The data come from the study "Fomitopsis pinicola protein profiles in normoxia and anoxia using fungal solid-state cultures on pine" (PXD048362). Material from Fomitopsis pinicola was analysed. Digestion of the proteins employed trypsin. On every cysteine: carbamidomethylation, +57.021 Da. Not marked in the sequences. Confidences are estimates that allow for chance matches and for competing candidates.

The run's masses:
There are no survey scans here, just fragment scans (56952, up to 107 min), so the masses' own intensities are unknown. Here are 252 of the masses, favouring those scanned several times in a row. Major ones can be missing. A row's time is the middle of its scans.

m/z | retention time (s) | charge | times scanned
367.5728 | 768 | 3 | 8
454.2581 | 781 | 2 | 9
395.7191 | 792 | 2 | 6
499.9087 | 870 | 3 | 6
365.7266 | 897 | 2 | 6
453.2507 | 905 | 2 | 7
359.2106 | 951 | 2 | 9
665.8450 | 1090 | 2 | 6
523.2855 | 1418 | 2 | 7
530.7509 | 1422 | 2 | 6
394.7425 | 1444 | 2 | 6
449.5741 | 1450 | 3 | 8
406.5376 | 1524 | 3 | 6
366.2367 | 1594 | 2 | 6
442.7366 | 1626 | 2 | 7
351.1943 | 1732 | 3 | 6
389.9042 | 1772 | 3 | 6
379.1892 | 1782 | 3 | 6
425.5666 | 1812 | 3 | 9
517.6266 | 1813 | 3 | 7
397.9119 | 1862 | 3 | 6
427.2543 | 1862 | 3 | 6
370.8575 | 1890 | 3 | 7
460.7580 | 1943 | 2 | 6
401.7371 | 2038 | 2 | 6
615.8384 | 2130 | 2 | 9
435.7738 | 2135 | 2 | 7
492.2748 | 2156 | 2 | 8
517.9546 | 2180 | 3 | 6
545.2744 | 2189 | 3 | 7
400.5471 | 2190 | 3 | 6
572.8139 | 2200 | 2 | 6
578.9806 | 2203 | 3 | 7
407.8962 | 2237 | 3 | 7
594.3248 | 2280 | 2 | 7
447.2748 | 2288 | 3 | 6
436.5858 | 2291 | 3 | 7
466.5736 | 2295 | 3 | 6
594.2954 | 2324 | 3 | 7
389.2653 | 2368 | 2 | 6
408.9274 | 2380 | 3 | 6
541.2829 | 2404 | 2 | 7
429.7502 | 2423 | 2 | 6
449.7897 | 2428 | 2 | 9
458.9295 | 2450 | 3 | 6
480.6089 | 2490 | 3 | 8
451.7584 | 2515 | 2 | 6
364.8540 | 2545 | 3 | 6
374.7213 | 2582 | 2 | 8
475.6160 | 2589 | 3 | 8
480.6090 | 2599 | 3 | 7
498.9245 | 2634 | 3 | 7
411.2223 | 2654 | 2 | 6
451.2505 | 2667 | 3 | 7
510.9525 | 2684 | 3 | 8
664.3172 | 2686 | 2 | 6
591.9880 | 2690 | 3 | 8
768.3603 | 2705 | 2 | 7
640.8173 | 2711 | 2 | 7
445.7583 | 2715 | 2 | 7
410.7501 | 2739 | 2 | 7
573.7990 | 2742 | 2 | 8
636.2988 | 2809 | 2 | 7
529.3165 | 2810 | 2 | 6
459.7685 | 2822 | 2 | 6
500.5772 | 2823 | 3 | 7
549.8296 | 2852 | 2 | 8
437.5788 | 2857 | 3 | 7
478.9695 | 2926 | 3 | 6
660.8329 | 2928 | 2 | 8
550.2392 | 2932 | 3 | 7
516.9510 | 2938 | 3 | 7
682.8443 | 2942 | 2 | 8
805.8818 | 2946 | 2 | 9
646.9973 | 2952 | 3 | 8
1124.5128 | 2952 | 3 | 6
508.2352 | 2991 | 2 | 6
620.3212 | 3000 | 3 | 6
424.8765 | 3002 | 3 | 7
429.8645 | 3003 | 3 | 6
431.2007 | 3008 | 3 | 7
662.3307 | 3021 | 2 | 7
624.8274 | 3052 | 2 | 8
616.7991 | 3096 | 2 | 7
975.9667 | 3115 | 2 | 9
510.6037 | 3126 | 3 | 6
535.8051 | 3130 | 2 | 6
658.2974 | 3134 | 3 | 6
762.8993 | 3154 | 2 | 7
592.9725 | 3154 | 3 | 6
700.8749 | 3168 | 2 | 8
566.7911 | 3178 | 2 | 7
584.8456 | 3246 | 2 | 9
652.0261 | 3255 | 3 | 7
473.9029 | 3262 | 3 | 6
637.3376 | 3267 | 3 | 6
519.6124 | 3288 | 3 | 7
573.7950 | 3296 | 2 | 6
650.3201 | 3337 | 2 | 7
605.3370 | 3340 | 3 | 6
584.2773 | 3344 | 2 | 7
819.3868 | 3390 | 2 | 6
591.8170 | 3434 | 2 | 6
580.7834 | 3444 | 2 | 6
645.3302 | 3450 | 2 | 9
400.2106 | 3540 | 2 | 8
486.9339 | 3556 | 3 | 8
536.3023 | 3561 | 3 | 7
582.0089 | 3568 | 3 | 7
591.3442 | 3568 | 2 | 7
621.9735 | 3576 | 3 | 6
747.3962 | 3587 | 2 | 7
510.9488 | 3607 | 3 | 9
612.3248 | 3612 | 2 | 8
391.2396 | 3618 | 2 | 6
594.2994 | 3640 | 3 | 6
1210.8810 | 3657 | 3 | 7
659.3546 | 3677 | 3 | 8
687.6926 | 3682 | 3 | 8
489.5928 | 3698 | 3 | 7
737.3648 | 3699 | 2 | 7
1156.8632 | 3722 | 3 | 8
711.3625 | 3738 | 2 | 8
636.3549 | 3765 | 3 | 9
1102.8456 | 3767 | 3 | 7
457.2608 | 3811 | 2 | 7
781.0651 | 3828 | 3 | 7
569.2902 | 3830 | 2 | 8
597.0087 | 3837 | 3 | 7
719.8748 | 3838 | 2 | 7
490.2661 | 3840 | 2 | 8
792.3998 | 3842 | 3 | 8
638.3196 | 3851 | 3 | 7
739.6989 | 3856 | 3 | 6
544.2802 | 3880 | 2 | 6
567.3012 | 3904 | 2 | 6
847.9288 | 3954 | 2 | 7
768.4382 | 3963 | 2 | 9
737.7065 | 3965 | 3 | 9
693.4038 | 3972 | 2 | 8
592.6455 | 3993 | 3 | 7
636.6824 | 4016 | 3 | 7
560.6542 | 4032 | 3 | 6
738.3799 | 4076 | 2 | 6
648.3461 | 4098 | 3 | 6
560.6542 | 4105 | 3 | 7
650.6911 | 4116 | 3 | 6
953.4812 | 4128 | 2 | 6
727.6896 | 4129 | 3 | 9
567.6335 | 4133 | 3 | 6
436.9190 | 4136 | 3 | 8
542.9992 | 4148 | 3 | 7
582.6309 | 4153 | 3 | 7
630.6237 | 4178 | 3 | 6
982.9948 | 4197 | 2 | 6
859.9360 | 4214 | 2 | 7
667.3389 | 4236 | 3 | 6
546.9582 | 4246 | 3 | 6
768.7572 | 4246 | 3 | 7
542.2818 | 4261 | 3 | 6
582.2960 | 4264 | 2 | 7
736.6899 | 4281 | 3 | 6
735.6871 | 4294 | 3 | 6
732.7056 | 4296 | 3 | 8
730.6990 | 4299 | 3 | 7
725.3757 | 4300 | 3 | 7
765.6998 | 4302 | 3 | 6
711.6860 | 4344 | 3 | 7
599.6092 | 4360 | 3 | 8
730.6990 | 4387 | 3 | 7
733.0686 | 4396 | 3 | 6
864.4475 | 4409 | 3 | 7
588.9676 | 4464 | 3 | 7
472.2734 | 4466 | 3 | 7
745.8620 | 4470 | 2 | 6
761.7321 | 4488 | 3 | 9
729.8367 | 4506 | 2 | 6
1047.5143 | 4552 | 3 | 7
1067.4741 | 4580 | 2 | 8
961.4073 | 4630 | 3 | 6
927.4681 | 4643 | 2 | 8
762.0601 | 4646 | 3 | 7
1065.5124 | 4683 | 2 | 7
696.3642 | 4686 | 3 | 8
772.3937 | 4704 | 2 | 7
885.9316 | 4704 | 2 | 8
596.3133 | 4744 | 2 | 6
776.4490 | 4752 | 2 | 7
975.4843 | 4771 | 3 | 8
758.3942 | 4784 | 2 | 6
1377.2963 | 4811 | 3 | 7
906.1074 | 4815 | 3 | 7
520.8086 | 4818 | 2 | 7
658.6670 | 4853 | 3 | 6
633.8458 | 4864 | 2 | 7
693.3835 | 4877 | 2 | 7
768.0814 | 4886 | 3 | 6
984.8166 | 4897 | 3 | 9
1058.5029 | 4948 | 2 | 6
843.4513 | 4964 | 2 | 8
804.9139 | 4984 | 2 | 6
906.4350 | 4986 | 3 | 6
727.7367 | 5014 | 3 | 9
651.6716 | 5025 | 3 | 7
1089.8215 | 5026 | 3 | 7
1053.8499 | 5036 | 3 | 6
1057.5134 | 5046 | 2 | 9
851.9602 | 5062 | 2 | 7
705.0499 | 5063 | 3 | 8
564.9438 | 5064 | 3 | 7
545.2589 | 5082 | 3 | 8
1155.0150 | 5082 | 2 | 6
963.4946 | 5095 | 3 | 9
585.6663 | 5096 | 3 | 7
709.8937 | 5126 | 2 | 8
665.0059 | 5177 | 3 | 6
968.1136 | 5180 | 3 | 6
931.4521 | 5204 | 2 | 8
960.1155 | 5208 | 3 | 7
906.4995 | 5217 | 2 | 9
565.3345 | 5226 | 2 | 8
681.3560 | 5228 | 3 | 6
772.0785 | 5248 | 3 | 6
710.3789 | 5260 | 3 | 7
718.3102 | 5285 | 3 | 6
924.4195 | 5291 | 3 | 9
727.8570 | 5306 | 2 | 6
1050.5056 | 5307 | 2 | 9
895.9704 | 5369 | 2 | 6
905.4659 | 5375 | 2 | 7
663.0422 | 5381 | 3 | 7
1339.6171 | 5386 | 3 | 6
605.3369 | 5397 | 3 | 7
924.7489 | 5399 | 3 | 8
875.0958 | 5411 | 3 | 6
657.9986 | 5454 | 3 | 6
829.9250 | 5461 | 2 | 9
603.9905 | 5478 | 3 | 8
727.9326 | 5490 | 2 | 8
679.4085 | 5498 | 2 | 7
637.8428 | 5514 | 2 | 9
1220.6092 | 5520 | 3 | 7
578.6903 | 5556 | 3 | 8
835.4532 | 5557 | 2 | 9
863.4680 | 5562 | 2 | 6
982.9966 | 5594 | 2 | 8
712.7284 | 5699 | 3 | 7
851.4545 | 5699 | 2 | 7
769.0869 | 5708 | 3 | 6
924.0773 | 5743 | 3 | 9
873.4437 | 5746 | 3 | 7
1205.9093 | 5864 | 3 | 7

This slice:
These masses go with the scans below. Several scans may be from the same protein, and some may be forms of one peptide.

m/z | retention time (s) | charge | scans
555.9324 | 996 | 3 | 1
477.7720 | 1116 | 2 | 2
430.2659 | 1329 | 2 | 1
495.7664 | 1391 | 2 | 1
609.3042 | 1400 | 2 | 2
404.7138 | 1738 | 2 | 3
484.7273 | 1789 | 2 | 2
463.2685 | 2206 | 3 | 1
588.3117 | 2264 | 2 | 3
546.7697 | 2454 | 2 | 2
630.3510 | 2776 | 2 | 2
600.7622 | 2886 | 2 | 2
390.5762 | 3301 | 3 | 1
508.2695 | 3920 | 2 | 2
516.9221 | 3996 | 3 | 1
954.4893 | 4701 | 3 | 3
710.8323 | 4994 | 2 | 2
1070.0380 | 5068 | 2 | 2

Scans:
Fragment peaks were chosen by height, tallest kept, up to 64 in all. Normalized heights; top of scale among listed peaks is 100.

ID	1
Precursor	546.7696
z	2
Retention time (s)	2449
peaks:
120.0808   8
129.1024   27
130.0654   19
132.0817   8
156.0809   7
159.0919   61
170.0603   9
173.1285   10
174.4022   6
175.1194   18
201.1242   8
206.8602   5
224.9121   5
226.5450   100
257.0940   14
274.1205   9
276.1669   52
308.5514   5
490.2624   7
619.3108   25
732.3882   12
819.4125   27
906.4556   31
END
Best match: WSSIEVDTR 99%
Fragment matches: {"y1+": 175.12, "y2+": 276.17, "y4+": 490.26, "y5+": 619.31, "y6+": 732.39, "y7+": 819.41, "y8+": 906.46, "b2+": 274.12, "internal-SI-CO": 173.13, "internal-SI": 201.12, "immonium W": 159.09}

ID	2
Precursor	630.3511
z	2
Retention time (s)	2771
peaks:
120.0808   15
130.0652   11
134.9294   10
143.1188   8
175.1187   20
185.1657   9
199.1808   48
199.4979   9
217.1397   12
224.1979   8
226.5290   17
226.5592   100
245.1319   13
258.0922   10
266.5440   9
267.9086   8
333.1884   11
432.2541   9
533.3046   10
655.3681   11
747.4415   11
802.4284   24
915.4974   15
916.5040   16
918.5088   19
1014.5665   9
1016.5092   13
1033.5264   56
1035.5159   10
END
Best match: LIDGNTLTVTGR 99%
Fragment matches: {"y1+": 175.12, "y3+": 333.19, "y4+": 432.25, "y5+": 533.30, "y7+": 747.44, "y9+": 918.51, "y10+": 1033.53, "y10-NH3+": 1016.51, "a2+": 199.18}

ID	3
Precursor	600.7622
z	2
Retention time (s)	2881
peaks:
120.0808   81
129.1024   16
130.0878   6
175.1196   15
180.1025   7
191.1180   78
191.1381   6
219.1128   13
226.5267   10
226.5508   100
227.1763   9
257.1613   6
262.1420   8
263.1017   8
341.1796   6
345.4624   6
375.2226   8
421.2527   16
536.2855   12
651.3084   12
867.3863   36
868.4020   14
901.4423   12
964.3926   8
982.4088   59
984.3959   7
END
Best match: AFDSEDDFVR 99%
Fragment matches: {"y1+": 175.12, "y3+": 421.25, "y4+": 536.29, "y5+": 651.31, "y7+": 867.39, "y8+": 982.41, "b2+": 219.11, "y2-NH3+": 257.16, "y8-H2O+": 964.39, "a2+": 191.12, "internal-FD": 263.10, "immonium F": 120.08}

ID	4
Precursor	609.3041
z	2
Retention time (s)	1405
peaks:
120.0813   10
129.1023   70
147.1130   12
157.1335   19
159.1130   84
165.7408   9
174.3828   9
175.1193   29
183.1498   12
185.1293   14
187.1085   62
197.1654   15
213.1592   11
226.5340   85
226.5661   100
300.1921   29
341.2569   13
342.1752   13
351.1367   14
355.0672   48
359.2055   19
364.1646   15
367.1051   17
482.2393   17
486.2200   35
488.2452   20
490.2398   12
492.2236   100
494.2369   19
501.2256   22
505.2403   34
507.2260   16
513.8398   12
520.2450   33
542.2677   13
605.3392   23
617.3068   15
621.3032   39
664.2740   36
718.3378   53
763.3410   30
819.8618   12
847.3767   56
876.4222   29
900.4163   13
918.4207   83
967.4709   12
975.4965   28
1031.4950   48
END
Best match: SVIAETEEPSR 99%
Fragment matches: {"y1+": 175.12, "y3+": 359.21, "y4+": 488.25, "y6+": 718.34, "y7+": 847.38, "y8+": 918.42, "y9+": 1031.50, "b2+": 187.11, "b3+": 300.19, "y3-NH3+": 342.18, "y8-H2O+": 900.42, "a2+": 159.11}
Apparently also in the isolation window: KLVIVGDGACGK, 2+, precursor 608.84. Ions: y1+ 147.11, b3+ 341.26, y3+ 364.16, y5+ 492.22, y7+ 664.27, y8+ 763.34, y9+ 876.42, y10+ 975.50

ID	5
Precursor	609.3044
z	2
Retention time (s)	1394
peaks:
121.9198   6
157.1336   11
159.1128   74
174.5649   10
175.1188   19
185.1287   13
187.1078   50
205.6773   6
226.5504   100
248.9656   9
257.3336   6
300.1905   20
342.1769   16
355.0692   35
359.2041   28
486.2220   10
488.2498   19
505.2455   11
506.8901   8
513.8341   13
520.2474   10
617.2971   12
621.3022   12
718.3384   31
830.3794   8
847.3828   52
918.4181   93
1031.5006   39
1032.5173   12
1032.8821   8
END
Same precursor as scan 4 and at about the same time. The peaks in common include that scan's b3+, y1+, y3+, y4+, y6+, y7+, y8+ and y9+.
Best match: SVIAETEEPSR 99%
Fragment matches: {"y1+": 175.12, "y3+": 359.20, "y4+": 488.25, "y5+": 617.30, "y6+": 718.34, "y7+": 847.38, "y8+": 918.42, "y9+": 1031.50, "b2+": 187.11, "b3+": 300.19, "y3-NH3+": 342.18, "a2+": 159.11, "internal-IA-CO": 157.13, "internal-IA": 185.13}

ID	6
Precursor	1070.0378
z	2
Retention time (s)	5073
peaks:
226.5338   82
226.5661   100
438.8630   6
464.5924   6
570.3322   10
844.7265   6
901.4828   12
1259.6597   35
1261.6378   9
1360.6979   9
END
Best match: FLASSCITPNFPYAPLQGR 60%
Fragment matches: {"y5+": 570.33, "y8+": 901.48, "y11+": 1259.66, "y12+": 1360.70}

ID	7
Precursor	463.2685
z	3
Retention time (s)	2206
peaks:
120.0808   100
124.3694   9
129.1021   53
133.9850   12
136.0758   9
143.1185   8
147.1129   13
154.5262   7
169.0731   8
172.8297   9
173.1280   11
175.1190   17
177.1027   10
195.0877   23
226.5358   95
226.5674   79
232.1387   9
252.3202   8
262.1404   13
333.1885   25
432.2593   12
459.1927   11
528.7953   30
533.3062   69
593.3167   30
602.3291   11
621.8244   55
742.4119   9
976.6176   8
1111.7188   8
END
Compared with scan 2, this peptide measures about 128.10 Da heavier. The peaks in common include that scan's y1+, y3+, y4+ and y5+.
Best match: KLIDGNTLTVTGR 99%
Fragment matches: {"y1+": 175.12, "y2+": 232.14, "y3+": 333.19, "y4+": 432.26, "y5+": 533.31, "b7+": 742.41}

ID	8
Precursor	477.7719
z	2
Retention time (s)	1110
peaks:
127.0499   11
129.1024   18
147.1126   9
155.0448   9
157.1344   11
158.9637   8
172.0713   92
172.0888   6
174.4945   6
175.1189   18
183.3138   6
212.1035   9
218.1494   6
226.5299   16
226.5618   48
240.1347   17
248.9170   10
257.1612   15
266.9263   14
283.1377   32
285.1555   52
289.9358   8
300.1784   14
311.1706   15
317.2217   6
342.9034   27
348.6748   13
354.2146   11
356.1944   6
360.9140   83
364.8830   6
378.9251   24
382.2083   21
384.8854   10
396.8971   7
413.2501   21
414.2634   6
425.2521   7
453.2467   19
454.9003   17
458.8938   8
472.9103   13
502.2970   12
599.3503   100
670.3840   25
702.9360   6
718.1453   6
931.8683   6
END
Best match: GNLAPGGAVAK 99%
Fragment matches: {"y1+": 147.11, "y2+": 218.15, "y3+": 317.22, "y6+": 502.30, "y7+": 599.35, "y7++": 300.18, "y8+": 670.38, "b2+": 172.07, "b3+": 285.16, "b4+": 356.19, "b5+": 453.25, "y1-H2O+": 129.10, "b2-NH3+": 155.04, "a3+": 257.16, "a5+": 425.25, "internal-PGG": 212.10, "internal-APGG": 283.14, "internal-PGGAV": 382.21}

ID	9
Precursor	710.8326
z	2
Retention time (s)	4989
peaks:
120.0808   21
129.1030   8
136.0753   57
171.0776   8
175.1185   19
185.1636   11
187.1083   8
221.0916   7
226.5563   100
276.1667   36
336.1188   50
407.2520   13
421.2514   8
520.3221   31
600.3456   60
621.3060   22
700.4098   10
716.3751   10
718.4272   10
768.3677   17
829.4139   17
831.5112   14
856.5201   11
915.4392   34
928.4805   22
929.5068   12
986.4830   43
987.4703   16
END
Best match: YGDVAFFVMDTR 99%
Fragment matches: {"y1+": 175.12, "y2+": 276.17, "y5+": 621.31, "y6+": 768.37, "y7+": 915.44, "y8+": 986.48, "b2+": 221.09, "b3+": 336.12, "immonium F": 120.08, "immonium Y": 136.08}
Apparently also in the isolation window: HAVLVPTIMQLVNDPVTQR, 3+, precursor 711.06. Ions: b5+ 520.32, y5+ 600.35, b7+ 718.43, y7+ 829.41, b8+ 831.51, y8+ 928.48

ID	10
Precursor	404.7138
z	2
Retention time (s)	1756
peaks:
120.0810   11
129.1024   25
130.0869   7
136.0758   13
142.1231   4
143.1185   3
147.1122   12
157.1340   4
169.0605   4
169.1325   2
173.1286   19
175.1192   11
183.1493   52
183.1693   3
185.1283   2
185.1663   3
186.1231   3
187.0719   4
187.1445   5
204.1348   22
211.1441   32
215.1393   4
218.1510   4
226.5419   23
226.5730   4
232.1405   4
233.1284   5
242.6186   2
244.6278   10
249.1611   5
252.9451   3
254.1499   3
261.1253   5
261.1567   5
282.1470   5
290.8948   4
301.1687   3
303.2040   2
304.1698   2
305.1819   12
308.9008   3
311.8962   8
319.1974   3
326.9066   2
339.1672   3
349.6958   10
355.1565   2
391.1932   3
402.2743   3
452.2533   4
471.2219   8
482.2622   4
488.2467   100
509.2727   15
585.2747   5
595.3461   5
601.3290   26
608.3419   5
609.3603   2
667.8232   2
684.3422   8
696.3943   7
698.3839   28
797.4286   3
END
Best match: EGLGFTGK 99%
Fragment matches: {"y1+": 147.11, "y2+": 204.13, "y3+": 305.18, "y4+": 452.25, "y5+": 509.27, "b2+": 187.07, "y1-H2O+": 129.10, "y1-NH3+": 130.09, "y2-H2O+": 186.12, "b2-H2O+": 169.06, "b3-H2O+": 282.15, "b4-H2O+": 339.17, "immonium F": 120.08}
Apparently also in the isolation window: GVPYIVTHDGR, 3+, precursor 405.22. Ions: y1+ 175.12, y2+ 232.14, b3+ 254.15, y5+ 585.27, y6+ 684.34, y7+ 797.43

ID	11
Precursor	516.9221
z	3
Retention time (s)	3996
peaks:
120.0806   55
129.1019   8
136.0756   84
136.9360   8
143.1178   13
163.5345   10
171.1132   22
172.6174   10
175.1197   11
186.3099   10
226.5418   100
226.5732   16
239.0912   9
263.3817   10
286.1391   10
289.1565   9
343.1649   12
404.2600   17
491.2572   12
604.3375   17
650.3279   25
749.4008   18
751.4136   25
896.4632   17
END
Relative to scan 9, this peptide measures about 128.09 Da heavier. Shifted by that mass: that scan's y2+ to 404.26 (y3+ here), y5+ to 749.40 (y6+ here), y6+ to 896.46 (y7+ here).
Best match: YGDVAFFVMDTRK 90%
Fragment matches: {"y3+": 404.26, "y5+": 650.33, "y6+": 749.40, "y7+": 896.46, "y1-H2O+": 129.10, "internal-VA-CO": 143.12, "internal-VA": 171.11, "internal-DVA": 286.14, "immonium F": 120.08, "immonium Y": 136.08}

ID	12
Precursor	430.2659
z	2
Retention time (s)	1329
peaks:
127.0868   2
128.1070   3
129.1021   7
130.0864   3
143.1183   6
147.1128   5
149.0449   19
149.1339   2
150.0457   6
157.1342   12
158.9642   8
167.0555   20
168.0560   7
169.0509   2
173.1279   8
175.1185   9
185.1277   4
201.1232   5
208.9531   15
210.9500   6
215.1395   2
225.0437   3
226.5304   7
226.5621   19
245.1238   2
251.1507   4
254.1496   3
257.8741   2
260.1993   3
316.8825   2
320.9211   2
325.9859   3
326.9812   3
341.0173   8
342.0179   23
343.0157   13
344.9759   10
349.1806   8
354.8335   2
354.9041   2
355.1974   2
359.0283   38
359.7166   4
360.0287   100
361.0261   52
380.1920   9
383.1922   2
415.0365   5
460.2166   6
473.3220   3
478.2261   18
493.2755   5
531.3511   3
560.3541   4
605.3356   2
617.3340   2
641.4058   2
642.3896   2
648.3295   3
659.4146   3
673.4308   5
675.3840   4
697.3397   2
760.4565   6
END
Best match: VTQGTLLK 90%
Fragment matches: {"y1+": 147.11, "y2+": 260.20, "y5+": 531.35, "y6+": 659.41, "y7+": 760.46, "b2+": 201.12, "y1-H2O+": 129.10, "y1-NH3+": 130.09, "y6-NH3+": 642.39, "a2+": 173.13}
Apparently also in the isolation window: LHEIM[Oxidation]GIESSR, 3+, precursor 429.88. Ions: y1+ 175.12, b2+ 251.15, y3+ 349.18, b3+ 380.19, y4+ 478.23, b4+ 493.28, y6+ 648.33, b6+ 697.34

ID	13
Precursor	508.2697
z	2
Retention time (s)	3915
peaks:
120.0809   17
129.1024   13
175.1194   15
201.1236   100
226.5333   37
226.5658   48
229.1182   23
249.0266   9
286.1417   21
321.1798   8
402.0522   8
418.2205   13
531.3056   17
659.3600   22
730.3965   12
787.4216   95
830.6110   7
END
Best match: DLGAQLGWR 99%
Fragment matches: {"y1+": 175.12, "y3+": 418.22, "y4+": 531.31, "y5+": 659.36, "y6+": 730.40, "y7+": 787.42, "b2+": 229.12, "b3+": 286.14, "a2+": 201.12}

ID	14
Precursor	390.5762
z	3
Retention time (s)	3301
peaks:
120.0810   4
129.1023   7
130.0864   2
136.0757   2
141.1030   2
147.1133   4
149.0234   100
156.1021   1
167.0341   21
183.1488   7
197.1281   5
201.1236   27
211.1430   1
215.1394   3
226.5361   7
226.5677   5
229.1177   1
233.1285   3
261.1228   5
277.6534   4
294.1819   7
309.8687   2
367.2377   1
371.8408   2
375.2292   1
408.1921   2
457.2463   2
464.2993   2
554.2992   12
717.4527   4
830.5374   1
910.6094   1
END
Best match: ELPITLKLDK 90%
Fragment matches: {"y1+": 147.11, "y3+": 375.23, "y6+": 717.45, "y7+": 830.54, "y8++": 464.30, "y8+++": 309.87, "y1-H2O+": 129.10, "y1-NH3+": 130.09, "a2+": 215.14}

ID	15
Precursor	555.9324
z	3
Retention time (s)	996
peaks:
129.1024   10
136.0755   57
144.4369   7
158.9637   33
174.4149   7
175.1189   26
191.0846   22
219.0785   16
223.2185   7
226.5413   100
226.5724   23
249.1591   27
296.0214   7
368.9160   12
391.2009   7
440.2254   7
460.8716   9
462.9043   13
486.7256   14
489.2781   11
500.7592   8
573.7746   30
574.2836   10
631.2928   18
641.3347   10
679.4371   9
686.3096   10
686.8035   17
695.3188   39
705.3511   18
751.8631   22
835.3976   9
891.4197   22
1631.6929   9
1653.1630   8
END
Best match: YLQDGRTEAAEQER 90%
Fragment matches: {"y1+": 175.12, "y10++": 573.77, "y11++": 631.29, "y12++": 695.32, "y13++": 751.86, "y6-NH3+": 686.31, "y12-NH3++": 686.80, "a2+": 249.16, "immonium Y": 136.08}

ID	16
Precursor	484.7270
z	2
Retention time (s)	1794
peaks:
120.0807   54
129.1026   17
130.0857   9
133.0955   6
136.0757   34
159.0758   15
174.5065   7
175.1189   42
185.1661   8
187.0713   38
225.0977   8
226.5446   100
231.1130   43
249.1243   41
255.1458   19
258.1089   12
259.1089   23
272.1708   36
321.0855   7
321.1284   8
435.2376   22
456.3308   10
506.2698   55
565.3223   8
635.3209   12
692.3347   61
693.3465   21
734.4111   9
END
Best match: EFGEAYPR 99%
Fragment matches: {"y1+": 175.12, "y2+": 272.17, "y3+": 435.24, "y4+": 506.27, "y5+": 635.32, "y6+": 692.33, "y2-NH3+": 255.15, "b2-H2O+": 259.11, "a2+": 249.12, "internal-GE-CO": 159.08, "internal-GE": 187.07, "internal-GEA": 258.11, "immonium F": 120.08, "immonium Y": 136.08}

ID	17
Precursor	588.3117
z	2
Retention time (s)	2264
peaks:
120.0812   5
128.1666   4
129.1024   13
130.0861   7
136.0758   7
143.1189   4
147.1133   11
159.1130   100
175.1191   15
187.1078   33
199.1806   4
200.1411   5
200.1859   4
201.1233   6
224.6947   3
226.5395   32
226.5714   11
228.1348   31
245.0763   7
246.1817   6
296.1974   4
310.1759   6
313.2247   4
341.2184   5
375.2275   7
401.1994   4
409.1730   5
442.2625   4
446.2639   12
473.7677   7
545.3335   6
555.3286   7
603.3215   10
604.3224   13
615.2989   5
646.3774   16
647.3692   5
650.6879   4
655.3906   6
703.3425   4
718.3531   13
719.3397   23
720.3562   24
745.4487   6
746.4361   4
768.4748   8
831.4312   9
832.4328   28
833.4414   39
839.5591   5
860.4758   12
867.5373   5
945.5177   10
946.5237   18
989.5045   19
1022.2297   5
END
Best match: SVEDVTVAEVK 99%
Fragment matches: {"y1+": 147.11, "y2+": 246.18, "y3+": 375.23, "y4+": 446.26, "y5+": 545.33, "y6+": 646.38, "y7+": 745.45, "y8+": 860.48, "y9+": 989.50, "b2+": 187.11, "y1-H2O+": 129.10, "y1-NH3+": 130.09, "a2+": 159.11}

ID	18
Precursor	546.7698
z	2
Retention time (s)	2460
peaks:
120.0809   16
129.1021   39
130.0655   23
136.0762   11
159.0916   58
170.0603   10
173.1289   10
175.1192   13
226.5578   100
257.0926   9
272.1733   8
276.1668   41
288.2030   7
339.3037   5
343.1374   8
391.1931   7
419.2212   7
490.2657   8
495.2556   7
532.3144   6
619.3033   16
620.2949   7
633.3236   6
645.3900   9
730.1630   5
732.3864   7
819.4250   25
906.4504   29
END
Same precursor as scan 1 and at about the same time. The peaks in common include that scan's y1+, y2+, y4+, y5+, y6+, y7+ and y8+.
Best match: WSSIEVDTR 99%
Fragment matches: {"y1+": 175.12, "y2+": 276.17, "y3+": 391.19, "y4+": 490.27, "y5+": 619.30, "y6+": 732.39, "y7+": 819.43, "y8+": 906.45, "b3-H2O+": 343.14, "immonium W": 159.09}

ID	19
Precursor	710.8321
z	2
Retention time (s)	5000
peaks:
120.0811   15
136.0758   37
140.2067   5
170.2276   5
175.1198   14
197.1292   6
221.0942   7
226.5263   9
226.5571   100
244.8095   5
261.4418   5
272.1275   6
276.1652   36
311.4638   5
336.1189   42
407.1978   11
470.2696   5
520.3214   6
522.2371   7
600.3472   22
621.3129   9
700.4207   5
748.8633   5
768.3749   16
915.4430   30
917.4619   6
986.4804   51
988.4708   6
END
Same precursor as scan 9 and at about the same time. The peaks in common include scan 9's b2+, b3+, y1+, y2+, y6+, y7+ and y8+.
Best match: YGDVAFFVMDTR 99%
Fragment matches: {"y1+": 175.12, "y2+": 276.17, "y4+": 522.24, "y6+": 768.37, "y7+": 915.44, "y8+": 986.48, "b2+": 221.09, "b3+": 336.12, "internal-GDV": 272.13, "immonium F": 120.08, "immonium Y": 136.08}

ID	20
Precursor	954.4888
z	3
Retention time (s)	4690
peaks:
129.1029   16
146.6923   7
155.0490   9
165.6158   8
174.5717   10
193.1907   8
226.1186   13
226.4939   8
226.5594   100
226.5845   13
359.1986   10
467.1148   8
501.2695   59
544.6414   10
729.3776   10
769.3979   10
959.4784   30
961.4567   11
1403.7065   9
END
Best match: TKEVVSVLEDGTTVTETITEEVPQEK 60%
Fragment matches: {"y4+": 501.27, "y6+": 729.38, "y8+": 959.48, "y12+": 1403.71, "b3+": 359.20, "y1-H2O+": 129.10}

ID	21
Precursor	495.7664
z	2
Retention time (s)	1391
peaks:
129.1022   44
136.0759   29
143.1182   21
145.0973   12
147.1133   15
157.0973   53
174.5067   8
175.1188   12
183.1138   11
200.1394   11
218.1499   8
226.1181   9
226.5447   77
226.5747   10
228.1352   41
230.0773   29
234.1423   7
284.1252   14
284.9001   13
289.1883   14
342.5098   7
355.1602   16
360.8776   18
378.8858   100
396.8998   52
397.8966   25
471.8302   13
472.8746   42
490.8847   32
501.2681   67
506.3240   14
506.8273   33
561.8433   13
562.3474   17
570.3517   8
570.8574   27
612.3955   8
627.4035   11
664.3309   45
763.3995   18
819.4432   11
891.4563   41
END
Best match: VGAVYPDAAK 99%
Fragment matches: {"y1+": 147.11, "y2+": 218.15, "y3+": 289.19, "y5+": 501.27, "y6+": 664.33, "y7+": 763.40, "y9+": 891.46, "b2+": 157.10, "b3+": 228.14, "a2+": 129.10, "a3+": 200.14, "internal-PDA": 284.13, "internal-PDAA": 355.16, "immonium Y": 136.08}

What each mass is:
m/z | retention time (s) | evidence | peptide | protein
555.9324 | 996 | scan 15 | YLQDGRTEAAEQER | dihydroxy-acid dehydratase (S8EJI8)
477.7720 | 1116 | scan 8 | GNLAPGGAVAK | dihydroxy-acid dehydratase (S8EJI8)
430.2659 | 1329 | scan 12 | VTQGTLLK | dihydroxy-acid dehydratase (S8EJI8)
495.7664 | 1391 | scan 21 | VGAVYPDAAK | PhoD-like phosphatase metallophosphatase domain-containing protein (S8DXM2)
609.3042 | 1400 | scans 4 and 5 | SVIAETEEPSR | PhoD-like phosphatase metallophosphatase domain-containing protein (S8DXM2)
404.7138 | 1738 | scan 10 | EGLGFTGK | dihydroxy-acid dehydratase (S8EJI8)
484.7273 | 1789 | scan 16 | EFGEAYPR | very-long-chain enoyl-CoA reductase (S8G5Y4)
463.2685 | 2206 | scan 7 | KLIDGNTLTVTGR | dihydroxy-acid dehydratase (S8EJI8)
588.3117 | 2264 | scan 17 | SVEDVTVAEVK | very-long-chain enoyl-CoA reductase (S8G5Y4)
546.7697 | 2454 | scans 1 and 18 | WSSIEVDTR | PhoD-like phosphatase metallophosphatase domain-containing protein (S8DXM2)
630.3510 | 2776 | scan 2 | LIDGNTLTVTGR | dihydroxy-acid dehydratase (S8EJI8)
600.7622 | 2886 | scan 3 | AFDSEDDFVR | dihydroxy-acid dehydratase (S8EJI8)
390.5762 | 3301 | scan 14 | ELPITLKLDK | very-long-chain enoyl-CoA reductase (S8G5Y4)
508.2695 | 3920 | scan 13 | DLGAQLGWR | very-long-chain enoyl-CoA reductase (S8G5Y4)
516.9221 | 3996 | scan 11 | YGDVAFFVMDTRK | PhoD-like phosphatase metallophosphatase domain-containing protein (S8DXM2)
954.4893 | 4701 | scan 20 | TKEVVSVLEDGTTVTETITEEVPQEK (uncertain) | PhoD-like phosphatase metallophosphatase domain-containing protein (S8DXM2), if the peptide is right
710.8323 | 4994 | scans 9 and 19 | YGDVAFFVMDTR | PhoD-like phosphatase metallophosphatase domain-containing protein (S8DXM2)
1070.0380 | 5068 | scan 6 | FLASSCITPNFPYAPLQGR (uncertain) | PhoD-like phosphatase metallophosphatase domain-containing protein (S8DXM2), if the peptide is right

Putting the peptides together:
- Scans 1, 4, 5, 9, 11, 18, 19 and 21: 5 peptides of PhoD-like phosphatase metallophosphatase domain-containing protein (FOMPIDRAFT_1052580, S8DXM2, Fomitopsis schrenkii). These scans cover residues 151-160, 458-470, 473-483 and 640-648 of its 707 residues. Scans 6 and 20 may belong here too.
- Scans 2, 3, 7, 8, 10, 12 and 15: 7 peptides of dihydroxy-acid dehydratase (FOMPIDRAFT_1139423, S8EJI8, Fomitopsis schrenkii). These scans cover residues 172-185, 339-351, 393-403, 408-415, 418-427 and 545-552 of its 568 residues.
- Scans 13, 14, 16 and 17: 4 peptides of very-long-chain enoyl-CoA reductase (FOMPIDRAFT_1021388, S8G5Y4, Fomitopsis schrenkii). These scans cover residues 17-37, 84-92 and 295-302 of its 312 residues.